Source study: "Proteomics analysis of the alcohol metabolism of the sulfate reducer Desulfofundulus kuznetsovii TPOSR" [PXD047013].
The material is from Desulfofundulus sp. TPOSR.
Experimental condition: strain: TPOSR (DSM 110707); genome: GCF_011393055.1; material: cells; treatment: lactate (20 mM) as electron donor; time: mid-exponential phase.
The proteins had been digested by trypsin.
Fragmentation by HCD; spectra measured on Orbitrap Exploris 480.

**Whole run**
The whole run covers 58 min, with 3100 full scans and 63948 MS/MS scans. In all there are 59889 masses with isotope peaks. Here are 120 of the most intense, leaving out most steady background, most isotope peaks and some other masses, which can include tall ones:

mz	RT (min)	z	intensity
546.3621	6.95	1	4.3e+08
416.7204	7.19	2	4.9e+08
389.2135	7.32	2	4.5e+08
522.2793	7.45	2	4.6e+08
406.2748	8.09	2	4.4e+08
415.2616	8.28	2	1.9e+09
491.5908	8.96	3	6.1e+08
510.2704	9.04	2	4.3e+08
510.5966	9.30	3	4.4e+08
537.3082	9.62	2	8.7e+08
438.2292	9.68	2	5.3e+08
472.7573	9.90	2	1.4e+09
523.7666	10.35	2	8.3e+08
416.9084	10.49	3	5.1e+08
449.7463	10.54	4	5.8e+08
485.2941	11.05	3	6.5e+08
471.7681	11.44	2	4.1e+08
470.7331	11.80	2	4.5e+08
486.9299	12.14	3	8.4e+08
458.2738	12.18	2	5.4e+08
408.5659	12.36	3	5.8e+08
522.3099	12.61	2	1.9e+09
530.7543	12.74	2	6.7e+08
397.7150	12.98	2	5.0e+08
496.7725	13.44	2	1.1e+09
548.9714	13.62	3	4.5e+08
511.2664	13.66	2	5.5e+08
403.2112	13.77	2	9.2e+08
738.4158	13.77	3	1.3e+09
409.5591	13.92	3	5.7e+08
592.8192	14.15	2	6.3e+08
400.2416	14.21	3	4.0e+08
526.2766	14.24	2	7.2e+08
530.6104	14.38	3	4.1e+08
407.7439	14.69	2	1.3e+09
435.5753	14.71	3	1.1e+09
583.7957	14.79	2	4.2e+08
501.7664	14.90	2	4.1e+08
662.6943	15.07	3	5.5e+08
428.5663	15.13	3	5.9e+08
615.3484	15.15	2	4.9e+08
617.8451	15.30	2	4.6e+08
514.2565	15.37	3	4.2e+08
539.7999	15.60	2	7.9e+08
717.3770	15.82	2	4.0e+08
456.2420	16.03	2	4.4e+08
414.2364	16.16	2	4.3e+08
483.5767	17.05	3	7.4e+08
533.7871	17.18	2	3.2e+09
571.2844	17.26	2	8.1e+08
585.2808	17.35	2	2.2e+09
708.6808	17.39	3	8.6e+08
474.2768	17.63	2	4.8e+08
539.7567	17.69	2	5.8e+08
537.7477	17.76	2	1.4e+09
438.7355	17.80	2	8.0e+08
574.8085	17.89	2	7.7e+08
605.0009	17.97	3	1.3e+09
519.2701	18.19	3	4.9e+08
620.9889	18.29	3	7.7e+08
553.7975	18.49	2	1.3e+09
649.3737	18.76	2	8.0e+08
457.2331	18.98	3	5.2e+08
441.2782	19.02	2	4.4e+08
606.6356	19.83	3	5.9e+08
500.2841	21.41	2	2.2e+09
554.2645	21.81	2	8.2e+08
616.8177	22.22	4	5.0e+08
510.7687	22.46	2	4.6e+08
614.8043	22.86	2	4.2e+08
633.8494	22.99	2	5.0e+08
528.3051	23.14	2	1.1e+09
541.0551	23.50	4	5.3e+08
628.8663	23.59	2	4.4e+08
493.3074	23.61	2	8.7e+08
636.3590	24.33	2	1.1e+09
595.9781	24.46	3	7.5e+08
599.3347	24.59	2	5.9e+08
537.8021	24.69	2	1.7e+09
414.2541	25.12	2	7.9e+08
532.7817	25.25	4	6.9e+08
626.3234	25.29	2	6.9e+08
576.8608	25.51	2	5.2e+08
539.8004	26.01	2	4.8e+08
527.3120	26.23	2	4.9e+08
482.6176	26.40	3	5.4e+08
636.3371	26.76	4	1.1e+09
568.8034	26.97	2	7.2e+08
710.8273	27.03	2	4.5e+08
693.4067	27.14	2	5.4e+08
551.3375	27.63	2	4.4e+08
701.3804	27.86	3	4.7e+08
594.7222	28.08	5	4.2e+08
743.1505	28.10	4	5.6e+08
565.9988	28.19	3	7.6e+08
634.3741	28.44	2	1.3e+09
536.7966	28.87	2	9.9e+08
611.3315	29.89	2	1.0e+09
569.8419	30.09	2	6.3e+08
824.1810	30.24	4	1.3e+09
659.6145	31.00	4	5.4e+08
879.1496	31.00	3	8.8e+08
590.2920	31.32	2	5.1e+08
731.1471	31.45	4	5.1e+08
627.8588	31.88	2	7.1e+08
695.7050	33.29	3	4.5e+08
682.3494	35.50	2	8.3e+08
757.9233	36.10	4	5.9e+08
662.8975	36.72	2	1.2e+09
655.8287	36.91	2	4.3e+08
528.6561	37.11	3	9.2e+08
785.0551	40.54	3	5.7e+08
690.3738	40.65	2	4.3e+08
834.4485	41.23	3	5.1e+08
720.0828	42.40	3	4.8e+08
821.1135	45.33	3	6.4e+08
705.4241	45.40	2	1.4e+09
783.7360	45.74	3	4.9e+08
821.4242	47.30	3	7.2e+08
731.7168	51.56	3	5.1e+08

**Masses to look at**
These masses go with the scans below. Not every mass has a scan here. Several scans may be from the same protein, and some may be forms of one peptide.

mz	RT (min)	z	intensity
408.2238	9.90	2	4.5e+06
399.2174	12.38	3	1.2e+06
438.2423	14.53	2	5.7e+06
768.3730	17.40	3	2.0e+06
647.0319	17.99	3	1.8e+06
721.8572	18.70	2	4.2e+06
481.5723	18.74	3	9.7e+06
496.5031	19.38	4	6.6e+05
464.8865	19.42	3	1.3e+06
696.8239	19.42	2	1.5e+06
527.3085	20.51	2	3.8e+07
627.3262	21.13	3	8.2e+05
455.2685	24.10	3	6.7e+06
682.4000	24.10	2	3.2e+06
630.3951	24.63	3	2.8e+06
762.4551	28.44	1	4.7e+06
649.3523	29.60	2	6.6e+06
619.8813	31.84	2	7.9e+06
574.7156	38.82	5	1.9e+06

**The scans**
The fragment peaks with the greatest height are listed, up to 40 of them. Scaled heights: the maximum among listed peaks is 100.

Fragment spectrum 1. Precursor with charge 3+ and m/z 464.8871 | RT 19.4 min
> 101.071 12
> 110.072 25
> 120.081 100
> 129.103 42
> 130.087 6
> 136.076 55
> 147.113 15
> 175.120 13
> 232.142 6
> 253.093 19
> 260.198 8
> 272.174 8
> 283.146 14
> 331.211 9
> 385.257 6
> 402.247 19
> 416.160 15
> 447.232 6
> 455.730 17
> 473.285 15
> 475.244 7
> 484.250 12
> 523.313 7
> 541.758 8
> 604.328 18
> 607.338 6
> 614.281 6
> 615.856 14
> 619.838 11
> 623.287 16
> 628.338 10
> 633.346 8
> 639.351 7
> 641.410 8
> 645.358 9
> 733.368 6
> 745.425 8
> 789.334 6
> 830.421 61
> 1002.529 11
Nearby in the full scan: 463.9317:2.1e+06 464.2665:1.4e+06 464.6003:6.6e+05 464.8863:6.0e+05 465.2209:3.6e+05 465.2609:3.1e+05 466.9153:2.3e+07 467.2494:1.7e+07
Matched peaks: 175.120 y1 +R; 232.142 y2 +G; 331.211 y3 +V; 402.247 y4 +A; 473.285 y5 +A; 604.328 y6 +M; 733.368 y7 +E; 830.421 y8 +P; 484.250 y9^2 +H; 541.758 y10^2 +D; 623.287 y11^2 +Y; 789.334 b6; 475.244 y9-H2O^2; 614.281 y11-H2O^2; 283.146 a2; 253.093 internal DH; 416.160 internal YDH; 110.072 H immonium; 120.081 F immonium; 136.076 Y immonium
Sequence: FYDHPEMAAVGR
P(correct): 99%
Source protein: Pyruvate-formate lyase-activating enzyme (SAMN02745219_02035, A0A1M6HLA4, Desulfofundulus thermosubterraneus)

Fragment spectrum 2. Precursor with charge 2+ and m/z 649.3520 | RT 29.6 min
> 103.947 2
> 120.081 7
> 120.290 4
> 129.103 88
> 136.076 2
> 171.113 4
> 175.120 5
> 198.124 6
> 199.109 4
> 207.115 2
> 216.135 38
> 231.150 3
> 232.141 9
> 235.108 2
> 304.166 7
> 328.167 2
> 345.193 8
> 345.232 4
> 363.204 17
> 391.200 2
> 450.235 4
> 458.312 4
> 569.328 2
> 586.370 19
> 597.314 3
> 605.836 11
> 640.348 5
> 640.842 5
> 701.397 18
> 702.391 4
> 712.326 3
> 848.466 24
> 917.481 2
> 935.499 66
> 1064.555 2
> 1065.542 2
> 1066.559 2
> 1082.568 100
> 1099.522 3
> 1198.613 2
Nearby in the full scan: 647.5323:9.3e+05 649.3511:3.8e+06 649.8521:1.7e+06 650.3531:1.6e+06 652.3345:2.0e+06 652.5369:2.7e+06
Matched peaks: 175.120 y1 +R; 232.141 y2 +G; 458.312 y4 +II; 586.370 y5 +Q; 701.397 y6 +D; 848.466 y7 +F; 935.499 y8 +S; 1082.568 y9 +F; 605.836 y10^2 +K; 216.135 b2 +SK; 363.204 b3 +F; 450.235 b4 +S; 712.326 b6 +FD; 1066.559 b9 +QII; 917.481 y8-H2O; 1064.555 y9-H2O; 1065.542 y9-NH3; 198.124 b2-H2O; 199.109 b2-NH3; 345.193 b3-H2O; 640.348 prec-H2O^2; 640.842 prec-NH3^2; 171.113 internal IG; 207.115 internal FS-CO; 235.108 internal FS; 120.081 F immonium
Sequence: SKFSFDQIIGR
P(correct): 99%
Source protein: Transcriptional regulator containing PAS, AAA-type ATPase, and DNA-binding Fis domains (SAMN02745219_03001, A0A1M6KYL2, Desulfofundulus thermosubterraneus)

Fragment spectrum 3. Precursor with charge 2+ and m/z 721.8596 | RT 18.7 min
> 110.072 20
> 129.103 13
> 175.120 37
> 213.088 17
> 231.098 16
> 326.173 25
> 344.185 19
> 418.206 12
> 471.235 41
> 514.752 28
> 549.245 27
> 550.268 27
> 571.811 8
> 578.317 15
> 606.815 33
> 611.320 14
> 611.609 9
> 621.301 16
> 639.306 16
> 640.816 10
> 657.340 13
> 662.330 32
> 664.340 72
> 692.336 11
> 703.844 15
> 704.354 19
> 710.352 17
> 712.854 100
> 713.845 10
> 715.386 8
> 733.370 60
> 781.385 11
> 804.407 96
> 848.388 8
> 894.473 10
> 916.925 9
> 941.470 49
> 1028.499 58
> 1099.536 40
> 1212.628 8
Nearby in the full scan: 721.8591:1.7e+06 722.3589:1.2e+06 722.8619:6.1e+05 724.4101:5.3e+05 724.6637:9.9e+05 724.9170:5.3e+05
Matched peaks: 175.120 y1 +R; 418.206 y4 +GAD; 549.245 y5 +M; 662.330 y6 +L; 733.370 y7 +A; 804.407 y8 +A; 941.470 y9 +H; 471.235 y9^2; 1028.499 y10 +S; 514.752 y10^2; 1099.536 y11 +A; 550.268 y11^2; 1212.628 y12 +L; 606.815 y12^2; 657.340 y13^2 +T; 231.098 b2 +ET; 344.185 b3 +L; 639.306 b6 +ASH; 710.352 b7 +A; 781.385 b8 +A; 894.473 b9 +L; 213.088 b2-H2O; 326.173 b3-H2O; 621.301 b6-H2O; 692.336 b7-H2O; 611.320 a6; 712.854 prec-H2O^2; 110.072 H immonium
Sequence: ETLASHAALMGADR
P(correct): 99%
Source protein: Cobalt-precorrin-5B C(1)-methyltransferase (cbiD, A0A1M6DKW5, Desulfofundulus thermosubterraneus)

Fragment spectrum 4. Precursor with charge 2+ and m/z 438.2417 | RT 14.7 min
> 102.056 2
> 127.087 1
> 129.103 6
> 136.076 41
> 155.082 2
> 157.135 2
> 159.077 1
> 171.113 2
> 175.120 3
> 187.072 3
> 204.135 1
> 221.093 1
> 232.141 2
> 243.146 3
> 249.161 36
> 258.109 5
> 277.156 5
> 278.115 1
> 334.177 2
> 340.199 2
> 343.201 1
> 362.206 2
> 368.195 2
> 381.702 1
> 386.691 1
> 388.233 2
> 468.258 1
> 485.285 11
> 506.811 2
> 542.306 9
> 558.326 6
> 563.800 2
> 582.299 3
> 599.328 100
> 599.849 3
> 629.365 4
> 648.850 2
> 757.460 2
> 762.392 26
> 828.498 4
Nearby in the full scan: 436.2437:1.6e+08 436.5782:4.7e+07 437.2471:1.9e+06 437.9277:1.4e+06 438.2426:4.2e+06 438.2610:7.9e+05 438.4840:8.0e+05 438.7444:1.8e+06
Matched peaks: 175.120 y1 +R; 232.141 y2 +G; 388.233 y4 +GV; 485.285 y5 +P; 243.146 y5^2; 542.306 y6 +G; 599.328 y7 +G; 762.392 y8 +Y; 381.702 y8^2; 277.156 b2 +LY; 334.177 b3 +G; 468.258 y5-NH3; 582.299 y7-NH3; 249.161 a2; 127.087 internal GP-CO; 155.082 internal GP; 221.093 internal YG; 278.115 internal YGG; 136.076 Y immonium
Sequence: LYGGPGVGR
P(correct): 99%
Source protein: Cobalt-precorrin-5B C(1)-methyltransferase (cbiD, A0A1M6DKW5, Desulfofundulus thermosubterraneus)

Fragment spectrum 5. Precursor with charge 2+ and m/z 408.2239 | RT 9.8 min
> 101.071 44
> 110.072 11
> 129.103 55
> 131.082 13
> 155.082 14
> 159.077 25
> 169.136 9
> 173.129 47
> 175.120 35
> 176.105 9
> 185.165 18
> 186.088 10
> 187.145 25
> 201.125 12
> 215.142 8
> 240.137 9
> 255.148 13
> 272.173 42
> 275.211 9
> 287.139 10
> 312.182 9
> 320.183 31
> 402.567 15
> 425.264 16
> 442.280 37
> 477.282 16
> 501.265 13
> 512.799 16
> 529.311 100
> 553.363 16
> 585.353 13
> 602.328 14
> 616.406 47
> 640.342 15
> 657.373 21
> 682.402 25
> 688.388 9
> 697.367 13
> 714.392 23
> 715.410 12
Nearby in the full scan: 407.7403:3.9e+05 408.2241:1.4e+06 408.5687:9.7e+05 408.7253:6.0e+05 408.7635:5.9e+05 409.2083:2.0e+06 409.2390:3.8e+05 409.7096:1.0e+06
Matched peaks: 175.120 y1 +R; 272.173 y2 +P; 442.280 y4 +GL; 529.311 y5 +S; 657.373 y6 +Q; 714.392 y7 +G; 159.077 b2 +TG; 287.139 b3 +Q; 255.148 y2-NH3; 640.342 y6-NH3; 320.183 y6-H2O^2; 697.367 y7-NH3; 131.082 a2; 186.088 internal GQ; 101.071 Q immonium
Sequence: TGQSGLPR
P(correct): 99%
Source protein: Transcriptional regulator containing PAS, AAA-type ATPase, and DNA-binding Fis domains (SAMN02745219_03001, A0A1M6KYL2, Desulfofundulus thermosubterraneus)

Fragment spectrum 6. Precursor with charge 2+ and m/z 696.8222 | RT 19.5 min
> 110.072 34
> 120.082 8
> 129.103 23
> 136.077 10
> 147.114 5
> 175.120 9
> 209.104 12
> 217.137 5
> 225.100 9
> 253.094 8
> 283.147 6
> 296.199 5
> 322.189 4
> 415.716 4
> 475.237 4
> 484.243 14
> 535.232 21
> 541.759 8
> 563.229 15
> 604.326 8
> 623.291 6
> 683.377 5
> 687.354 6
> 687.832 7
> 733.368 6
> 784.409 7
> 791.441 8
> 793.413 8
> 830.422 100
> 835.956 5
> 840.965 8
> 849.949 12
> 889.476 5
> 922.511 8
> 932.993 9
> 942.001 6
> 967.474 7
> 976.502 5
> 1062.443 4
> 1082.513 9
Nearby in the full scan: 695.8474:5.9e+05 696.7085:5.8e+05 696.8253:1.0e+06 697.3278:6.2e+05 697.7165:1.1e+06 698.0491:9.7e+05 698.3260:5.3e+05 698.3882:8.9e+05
The same neutral mass as scan 1, in a different charge state and at about the same time. The peaks in common include scan 1's y1, y6, y7, y8, y9^2, y10^2 and y11^2.
Matched peaks: 175.120 y1 +R; 604.326 y6; 733.368 y7 +E; 830.422 y8 +P; 415.716 y8^2; 967.474 y9 +H; 484.243 y9^2; 1082.513 y10 +D; 541.759 y10^2; 623.291 y11^2 +Y; 563.229 b4; 1062.443 b9; 475.237 y9-H2O^2; 283.147 a2; 535.232 a4; 225.100 internal DH-CO; 253.094 internal DH; 110.072 H immonium; 120.082 F immonium; 136.077 Y immonium
Sequence: FYDHPEMAAVGR
P(correct): 99%
Source protein: Pyruvate-formate lyase-activating enzyme (SAMN02745219_02035, A0A1M6HLA4, Desulfofundulus thermosubterraneus)

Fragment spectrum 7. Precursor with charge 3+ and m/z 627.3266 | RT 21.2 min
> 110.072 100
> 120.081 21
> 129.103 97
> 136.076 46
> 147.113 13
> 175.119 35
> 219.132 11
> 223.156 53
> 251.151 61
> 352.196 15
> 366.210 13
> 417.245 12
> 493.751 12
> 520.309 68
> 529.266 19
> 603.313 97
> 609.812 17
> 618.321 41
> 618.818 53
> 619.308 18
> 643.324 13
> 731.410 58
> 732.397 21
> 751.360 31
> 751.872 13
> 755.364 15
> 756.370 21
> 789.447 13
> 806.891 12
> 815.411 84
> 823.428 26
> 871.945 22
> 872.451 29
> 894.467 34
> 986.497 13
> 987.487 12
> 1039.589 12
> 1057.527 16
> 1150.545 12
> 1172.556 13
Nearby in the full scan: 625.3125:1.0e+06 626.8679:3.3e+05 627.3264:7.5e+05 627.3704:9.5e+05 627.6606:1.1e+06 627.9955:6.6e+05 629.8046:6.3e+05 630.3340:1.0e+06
Matched peaks: 175.119 y1 +R; 417.245 y3 +LE; 603.313 y5 +GE; 731.410 y6 +K; 366.210 y6^2; 894.467 y7 +Y; 1057.527 y8 +Y; 529.266 y8^2; 1172.556 y9 +D; 643.324 y10^2 +L; 751.360 y12^2 +SE; 815.411 y13^2 +K; 871.945 y14^2 +L; 251.151 b2 +HL; 823.428 b7; 986.497 b8 +Y; 493.751 b8^2; 806.891 y13-NH3^2; 223.156 a2; 110.072 H immonium; 136.076 Y immonium; 872.451 y14^2+i
Sequence: HLKSELDYYKGELER
P(correct): 99%
Source protein: Transcriptional regulator containing PAS, AAA-type ATPase, and DNA-binding Fis domains (SAMN02745219_03001, A0A1M6KYL2, Desulfofundulus thermosubterraneus)

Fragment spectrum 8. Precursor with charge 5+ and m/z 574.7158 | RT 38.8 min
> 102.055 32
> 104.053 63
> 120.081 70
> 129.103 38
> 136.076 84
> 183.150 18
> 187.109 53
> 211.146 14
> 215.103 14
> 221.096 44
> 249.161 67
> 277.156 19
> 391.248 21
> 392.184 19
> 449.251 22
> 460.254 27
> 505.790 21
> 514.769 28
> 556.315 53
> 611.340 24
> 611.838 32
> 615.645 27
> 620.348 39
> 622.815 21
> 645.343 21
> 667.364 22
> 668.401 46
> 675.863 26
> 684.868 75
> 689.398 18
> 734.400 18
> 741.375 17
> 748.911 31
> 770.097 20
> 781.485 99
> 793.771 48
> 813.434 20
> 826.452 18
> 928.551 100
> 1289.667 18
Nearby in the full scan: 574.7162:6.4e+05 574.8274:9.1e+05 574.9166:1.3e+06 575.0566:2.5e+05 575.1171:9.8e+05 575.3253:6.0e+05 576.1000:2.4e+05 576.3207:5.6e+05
Matched peaks: 460.254 y4; 689.398 y6 +TK; 826.452 y7 +H; 449.251 y8^2 +A; 505.790 y9^2 +L; 556.315 y10^2 +T; 620.348 y11^2 +Q; 684.868 y12^2 +E; 734.400 y13^2 +V; 770.097 y20^3; 793.771 y21^3 +A; 277.156 b2 +LY; 392.184 b3 +D; 1289.667 b11; 645.343 b11^2; 611.340 y11-H2O^2; 611.838 y11-NH3^2; 675.863 y12-H2O^2; 249.161 a2; 187.109 internal DV-CO; 215.103 internal DV; 102.055 E immonium; 136.076 Y immonium
Sequence: LYDVAEEIKLDIVEQTLAHTKPTSR
P(correct): 99%
Source protein: DUF155 domain-containing protein (SAMN02745219_02335, A0A1M6IIE6, Desulfofundulus thermosubterraneus)

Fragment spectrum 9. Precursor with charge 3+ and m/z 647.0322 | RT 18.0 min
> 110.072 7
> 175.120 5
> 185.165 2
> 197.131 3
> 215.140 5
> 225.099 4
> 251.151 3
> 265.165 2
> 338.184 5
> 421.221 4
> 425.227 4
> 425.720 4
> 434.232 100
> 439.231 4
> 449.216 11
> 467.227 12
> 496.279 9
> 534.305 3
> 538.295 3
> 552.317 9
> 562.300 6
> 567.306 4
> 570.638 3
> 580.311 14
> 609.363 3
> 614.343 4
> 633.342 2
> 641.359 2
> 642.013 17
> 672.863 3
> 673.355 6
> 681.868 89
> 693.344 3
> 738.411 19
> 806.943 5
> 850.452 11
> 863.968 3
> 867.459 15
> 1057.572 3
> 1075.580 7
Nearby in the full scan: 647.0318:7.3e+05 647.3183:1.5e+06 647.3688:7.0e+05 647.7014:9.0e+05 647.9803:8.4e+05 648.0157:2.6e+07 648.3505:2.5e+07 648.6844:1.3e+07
Matched peaks: 175.120 y1 +R; 265.165 y4^2 +TRP; 863.968 y14^2; 185.165 a2; 641.359 prec-NH3^3
Sequence: VLQEKEIERLGDTRPR
P(correct): 60%
Source protein: Transcriptional regulator containing PAS, AAA-type ATPase, and DNA-binding Fis domains (SAMN02745219_03001, A0A1M6KYL2, Desulfofundulus thermosubterraneus), if the peptide is right
Further peaks fit a co-eluting peptide: ELSHLPVIADPSHGTGRR (3+, m/z 648.02): 467.227 b4; 580.311 b5; 867.459 y8; 1075.580 b10

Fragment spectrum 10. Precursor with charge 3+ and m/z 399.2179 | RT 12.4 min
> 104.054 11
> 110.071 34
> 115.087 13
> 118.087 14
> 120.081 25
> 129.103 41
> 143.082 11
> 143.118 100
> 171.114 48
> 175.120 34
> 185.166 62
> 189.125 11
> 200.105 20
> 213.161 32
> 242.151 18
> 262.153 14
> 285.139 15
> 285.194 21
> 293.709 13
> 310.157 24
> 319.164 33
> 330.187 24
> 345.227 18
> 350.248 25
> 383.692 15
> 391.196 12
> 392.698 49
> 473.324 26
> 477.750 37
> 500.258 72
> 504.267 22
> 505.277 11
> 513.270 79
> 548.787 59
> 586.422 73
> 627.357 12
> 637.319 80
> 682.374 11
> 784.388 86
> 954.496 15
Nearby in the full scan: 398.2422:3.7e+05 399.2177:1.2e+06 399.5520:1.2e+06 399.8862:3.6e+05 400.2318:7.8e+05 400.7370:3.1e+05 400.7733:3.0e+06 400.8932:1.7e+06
Matched peaks: 175.120 y1 +R; 262.153 y2 +S; 500.258 y4 +TH; 637.319 y5 +H; 319.164 y5^2; 784.388 y6 +F; 392.698 y6^2; 954.496 y8 +GI; 477.750 y8^2; 513.270 y9^2 +A; 548.787 y10^2 +A; 171.114 b2 +VA; 242.151 b3 +A; 310.157 y5-H2O^2; 383.692 y6-H2O^2; 504.267 y9-H2O^2; 143.118 a2; 115.087 internal AA-CO; 143.082 internal AA; 200.105 internal AAG; 110.071 H immonium; 120.081 F immonium
Sequence: VAAGIFHTHSR
P(correct): 99%
Source protein: Cobalt-precorrin-5B C(1)-methyltransferase (cbiD, A0A1M6DKW5, Desulfofundulus thermosubterraneus)

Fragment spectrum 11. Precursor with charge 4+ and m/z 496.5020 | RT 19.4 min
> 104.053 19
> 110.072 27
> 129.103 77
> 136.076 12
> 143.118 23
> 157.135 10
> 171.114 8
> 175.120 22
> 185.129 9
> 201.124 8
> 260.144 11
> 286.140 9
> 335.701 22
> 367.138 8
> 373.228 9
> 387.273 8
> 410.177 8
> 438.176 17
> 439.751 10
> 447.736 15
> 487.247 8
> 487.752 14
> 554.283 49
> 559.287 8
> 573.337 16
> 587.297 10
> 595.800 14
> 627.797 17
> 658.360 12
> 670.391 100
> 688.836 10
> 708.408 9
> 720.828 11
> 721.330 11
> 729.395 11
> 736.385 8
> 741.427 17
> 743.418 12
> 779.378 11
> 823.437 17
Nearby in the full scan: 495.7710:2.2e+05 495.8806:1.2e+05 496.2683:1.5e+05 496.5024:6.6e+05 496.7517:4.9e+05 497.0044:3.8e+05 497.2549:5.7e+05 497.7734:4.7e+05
Matched peaks: 175.120 y1 +R; 387.273 y3 +IV; 573.337 y5 +GE; 670.391 y6 +P; 335.701 y6^2; 741.427 y7 +A; 439.751 y8^2 +H; 554.283 y11^2 +GGD; 627.797 y12^2 +M[Oxidation]; 720.828 y14^2 +DA; 260.144 b2 +MK; 373.228 b3 +I; 658.360 b6 +AVD; 729.395 b7 +A; 595.800 y12-CH4SO^2; 688.836 y14-CH4SO^2; 143.118 internal AV-CO; 157.135 internal IA-CO; 171.114 internal AV; 185.129 internal IA; 286.140 internal AVD; 367.138 internal GGDH; 104.053 M immonium; 110.072 H immonium; 721.330 y14^2+i
Sequence: MKIAVDAM[Oxidation]GGDHAPGEIVR
P(correct): 99%
Source protein: Phosphate acyltransferase (plsX, A0A1M6ELE4, Desulfofundulus thermosubterraneus)

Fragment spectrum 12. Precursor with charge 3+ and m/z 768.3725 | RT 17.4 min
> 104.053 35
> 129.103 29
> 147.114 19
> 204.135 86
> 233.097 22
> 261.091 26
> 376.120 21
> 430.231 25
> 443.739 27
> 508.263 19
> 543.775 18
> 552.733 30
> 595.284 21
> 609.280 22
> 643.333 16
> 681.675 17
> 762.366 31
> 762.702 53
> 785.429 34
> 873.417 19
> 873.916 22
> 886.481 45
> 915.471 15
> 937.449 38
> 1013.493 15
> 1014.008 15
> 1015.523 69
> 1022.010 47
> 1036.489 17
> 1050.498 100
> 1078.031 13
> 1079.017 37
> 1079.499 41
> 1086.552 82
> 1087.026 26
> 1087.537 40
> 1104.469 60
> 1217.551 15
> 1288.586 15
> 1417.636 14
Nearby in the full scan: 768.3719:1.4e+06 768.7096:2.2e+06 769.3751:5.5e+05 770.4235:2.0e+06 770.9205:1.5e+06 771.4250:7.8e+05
Matched peaks: 147.114 y1 +K; 204.135 y2 +G; 430.231 y4 +PE; 785.429 y7 +ARQ; 886.481 y8 +T; 443.739 y8^2; 1015.523 y9 +E; 508.263 y9^2; 1086.552 y10 +A; 543.775 y10^2; 643.333 y17^3; 1022.010 y18^2 +D; 681.675 y18^3; 261.091 b2 +ME; 376.120 b3 +D; 1104.469 b9; 552.733 b9^2; 1217.551 b10 +L; 609.280 b10^2; 1288.586 b11 +A; 1417.636 b12 +E; 873.417 b15^2 +TAR; 937.449 b16^2 +Q; 1050.498 b18^2 +PE; 1079.017 b19^2 +G; 129.103 y1-H2O; 1013.493 y18-NH3^2; 1078.031 y19-NH3^2; 233.097 a2; 762.366 prec-H2O^3; 762.702 prec-NH3^3; 104.053 M immonium; 873.916 b15^2+i
Sequence: MEDVERETNLAETARQPEGK
P(correct): 99%
Source protein: Signal peptidase I (SAMN02745219_02976, A0A1M6KUS0, Desulfofundulus thermosubterraneus)

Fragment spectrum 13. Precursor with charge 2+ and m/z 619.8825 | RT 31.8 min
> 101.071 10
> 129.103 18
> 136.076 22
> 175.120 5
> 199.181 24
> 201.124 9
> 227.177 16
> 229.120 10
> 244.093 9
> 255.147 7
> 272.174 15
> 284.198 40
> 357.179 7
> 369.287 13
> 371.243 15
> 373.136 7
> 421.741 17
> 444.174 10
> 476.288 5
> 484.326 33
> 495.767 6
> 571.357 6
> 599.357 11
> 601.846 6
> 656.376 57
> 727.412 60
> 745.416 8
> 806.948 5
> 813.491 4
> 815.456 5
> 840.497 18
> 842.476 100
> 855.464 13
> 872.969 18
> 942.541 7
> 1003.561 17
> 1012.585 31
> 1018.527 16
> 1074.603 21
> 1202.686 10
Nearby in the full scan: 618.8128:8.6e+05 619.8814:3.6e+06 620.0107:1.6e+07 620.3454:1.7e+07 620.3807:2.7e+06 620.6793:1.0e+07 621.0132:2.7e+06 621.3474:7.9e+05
Matched peaks: 175.120 y1 +R; 842.476 y8; 421.741 y8^2; 1012.585 y10 +GL; 227.177 b2 +LI; 284.198 b3 +G; 727.412 y7-H2O; 199.181 a2; 201.124 internal TV
Sequence: LIGLPGETVALR
P(correct): 90%
Source protein: Signal peptidase I (SAMN02745219_02976, A0A1M6KUS0, Desulfofundulus thermosubterraneus)
Further peaks fit a co-eluting peptide: IDQEAVKAYIAGDIVPR (3+, m/z 620.01): 229.120 b2; 272.174 y2; 357.179 b3; 371.243 y3; 484.326 y4; 599.357 y5; 656.376 y6; 840.497 y8; 855.464 b8; 1003.561 y9; 1018.527 b9; 1074.603 y10

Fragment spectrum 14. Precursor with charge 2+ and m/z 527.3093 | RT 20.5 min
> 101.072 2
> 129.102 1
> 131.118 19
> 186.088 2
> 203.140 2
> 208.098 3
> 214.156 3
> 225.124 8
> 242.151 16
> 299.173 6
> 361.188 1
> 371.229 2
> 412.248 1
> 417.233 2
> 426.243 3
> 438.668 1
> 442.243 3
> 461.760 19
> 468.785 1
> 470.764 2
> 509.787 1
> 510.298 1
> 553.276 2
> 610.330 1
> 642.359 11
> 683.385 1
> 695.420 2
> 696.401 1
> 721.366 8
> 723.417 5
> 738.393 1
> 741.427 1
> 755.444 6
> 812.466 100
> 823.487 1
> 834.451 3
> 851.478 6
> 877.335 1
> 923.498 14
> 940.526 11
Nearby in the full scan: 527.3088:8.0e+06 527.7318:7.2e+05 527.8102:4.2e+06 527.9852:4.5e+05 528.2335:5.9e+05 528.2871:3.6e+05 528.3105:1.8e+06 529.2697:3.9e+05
Matched peaks: 203.140 y2 +IA; 371.229 y4 +PA; 642.359 y6 +DR; 755.444 y7 +I; 812.466 y8 +G; 940.526 y9 +Q; 470.764 y9^2; 242.151 b2 +IQ; 299.173 b3 +G; 683.385 b6 +IDR; 851.478 b8 +PA; 426.243 b8^2; 923.498 y9-NH3; 461.760 y9-H2O^2; 225.124 b2-NH3; 834.451 b8-NH3; 417.233 b8-H2O^2; 214.156 a2; 823.487 a8; 186.088 internal QG; 442.243 internal GIDR; 101.072 Q immonium
Sequence: IQGIDRPAIA
P(correct): 99%
Source protein: Phosphate acyltransferase (plsX, A0A1M6ELE4, Desulfofundulus thermosubterraneus)

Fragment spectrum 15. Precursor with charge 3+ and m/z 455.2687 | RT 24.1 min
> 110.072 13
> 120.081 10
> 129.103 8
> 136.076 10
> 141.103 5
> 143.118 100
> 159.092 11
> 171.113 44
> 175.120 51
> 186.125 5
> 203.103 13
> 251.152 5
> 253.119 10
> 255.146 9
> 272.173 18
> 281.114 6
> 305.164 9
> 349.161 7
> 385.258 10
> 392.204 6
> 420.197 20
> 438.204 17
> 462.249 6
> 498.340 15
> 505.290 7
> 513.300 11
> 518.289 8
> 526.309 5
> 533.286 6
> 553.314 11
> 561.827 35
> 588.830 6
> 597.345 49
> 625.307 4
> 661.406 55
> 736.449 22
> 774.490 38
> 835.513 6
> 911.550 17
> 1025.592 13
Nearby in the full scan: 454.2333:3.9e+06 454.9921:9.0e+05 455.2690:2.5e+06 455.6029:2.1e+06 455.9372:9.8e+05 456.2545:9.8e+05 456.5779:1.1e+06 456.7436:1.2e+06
Matched peaks: 175.120 y1 +R; 272.173 y2 +P; 385.258 y3 +I; 498.340 y4 +I; 661.406 y5 +Y; 774.490 y6 +L; 911.550 y7 +H; 1025.592 y8 +N; 513.300 y8^2; 561.827 y9^2 +P; 597.345 y10^2 +A; 171.113 b2 +AV; 255.146 y2-NH3; 553.314 y9-NH3^2; 588.830 y10-NH3^2; 143.118 a2; 251.152 internal HL; 349.161 internal PNH; 462.249 internal PNHL; 625.307 internal PNHLY; 110.072 H immonium; 136.076 Y immonium
Sequence: AVAPNHLYIIPR
P(correct): 99%
Source protein: Uncharacterized protein (SAMN02745219_02172, A0A1M6I0Q8, Desulfofundulus thermosubterraneus)

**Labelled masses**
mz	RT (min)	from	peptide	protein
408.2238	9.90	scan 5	TGQSGLPR	Transcriptional regulator containing PAS, AAA-type ATPase, and DNA-binding Fis domains (A0A1M6KYL2)
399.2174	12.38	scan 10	VAAGIFHTHSR	cbiD
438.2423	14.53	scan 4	LYGGPGVGR	cbiD
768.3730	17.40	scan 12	MEDVERETNLAETARQPEGK	Signal peptidase I (A0A1M6KUS0)
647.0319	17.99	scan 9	VLQEKEIERLGDTRPR (uncertain)	Transcriptional regulator containing PAS, AAA-type ATPase, and DNA-binding Fis domains (A0A1M6KYL2), if the peptide is right
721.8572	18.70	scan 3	ETLASHAALMGADR	cbiD
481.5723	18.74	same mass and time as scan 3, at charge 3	ETLASHAALMGADR	cbiD
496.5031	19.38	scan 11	MKIAVDAM[Oxidation]GGDHAPGEIVR	plsX
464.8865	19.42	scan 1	FYDHPEMAAVGR	Pyruvate-formate lyase-activating enzyme (A0A1M6HLA4)
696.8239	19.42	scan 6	FYDHPEMAAVGR	Pyruvate-formate lyase-activating enzyme (A0A1M6HLA4)
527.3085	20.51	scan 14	IQGIDRPAIA	plsX
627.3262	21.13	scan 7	HLKSELDYYKGELER	Transcriptional regulator containing PAS, AAA-type ATPase, and DNA-binding Fis domains (A0A1M6KYL2)
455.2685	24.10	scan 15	AVAPNHLYIIPR	Uncharacterized protein (A0A1M6I0Q8)
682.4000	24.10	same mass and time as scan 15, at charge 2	AVAPNHLYIIPR	Uncharacterized protein (A0A1M6I0Q8)
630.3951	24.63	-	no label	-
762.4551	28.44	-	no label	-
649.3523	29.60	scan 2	SKFSFDQIIGR	Transcriptional regulator containing PAS, AAA-type ATPase, and DNA-binding Fis domains (A0A1M6KYL2)
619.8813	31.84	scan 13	LIGLPGETVALR	Signal peptidase I (A0A1M6KUS0)
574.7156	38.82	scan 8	LYDVAEEIKLDIVEQTLAHTKPTSR	DUF155 domain-containing protein (A0A1M6IIE6)

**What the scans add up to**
- Scans 2, 5 and 7: 3 peptides of Transcriptional regulator containing PAS, AAA-type ATPase, and DNA-binding Fis domains (SAMN02745219_03001, A0A1M6KYL2, Desulfofundulus thermosubterraneus). These scans cover residues 249-263, 267-277 and 531-538 of its 584 residues. Scan 9 may belong here too.
- Scans 3, 4 and 10: 3 peptides of Cobalt-precorrin-5B C(1)-methyltransferase (cbiD, A0A1M6DKW5, Desulfofundulus thermosubterraneus). These scans cover residues 92-100, 257-267 and 274-287 of its 367 residues.
- Scans 11 and 14: 2 peptides of Phosphate acyltransferase (plsX, A0A1M6ELE4, Desulfofundulus thermosubterraneus). These scans cover residues 1-19 and 115-124 of its 336 residues.
- Scans 12 and 13: 2 peptides of Signal peptidase I (SAMN02745219_02976, A0A1M6KUS0, Desulfofundulus thermosubterraneus). These scans cover residues 1-20 and 100-111 of its 188 residues.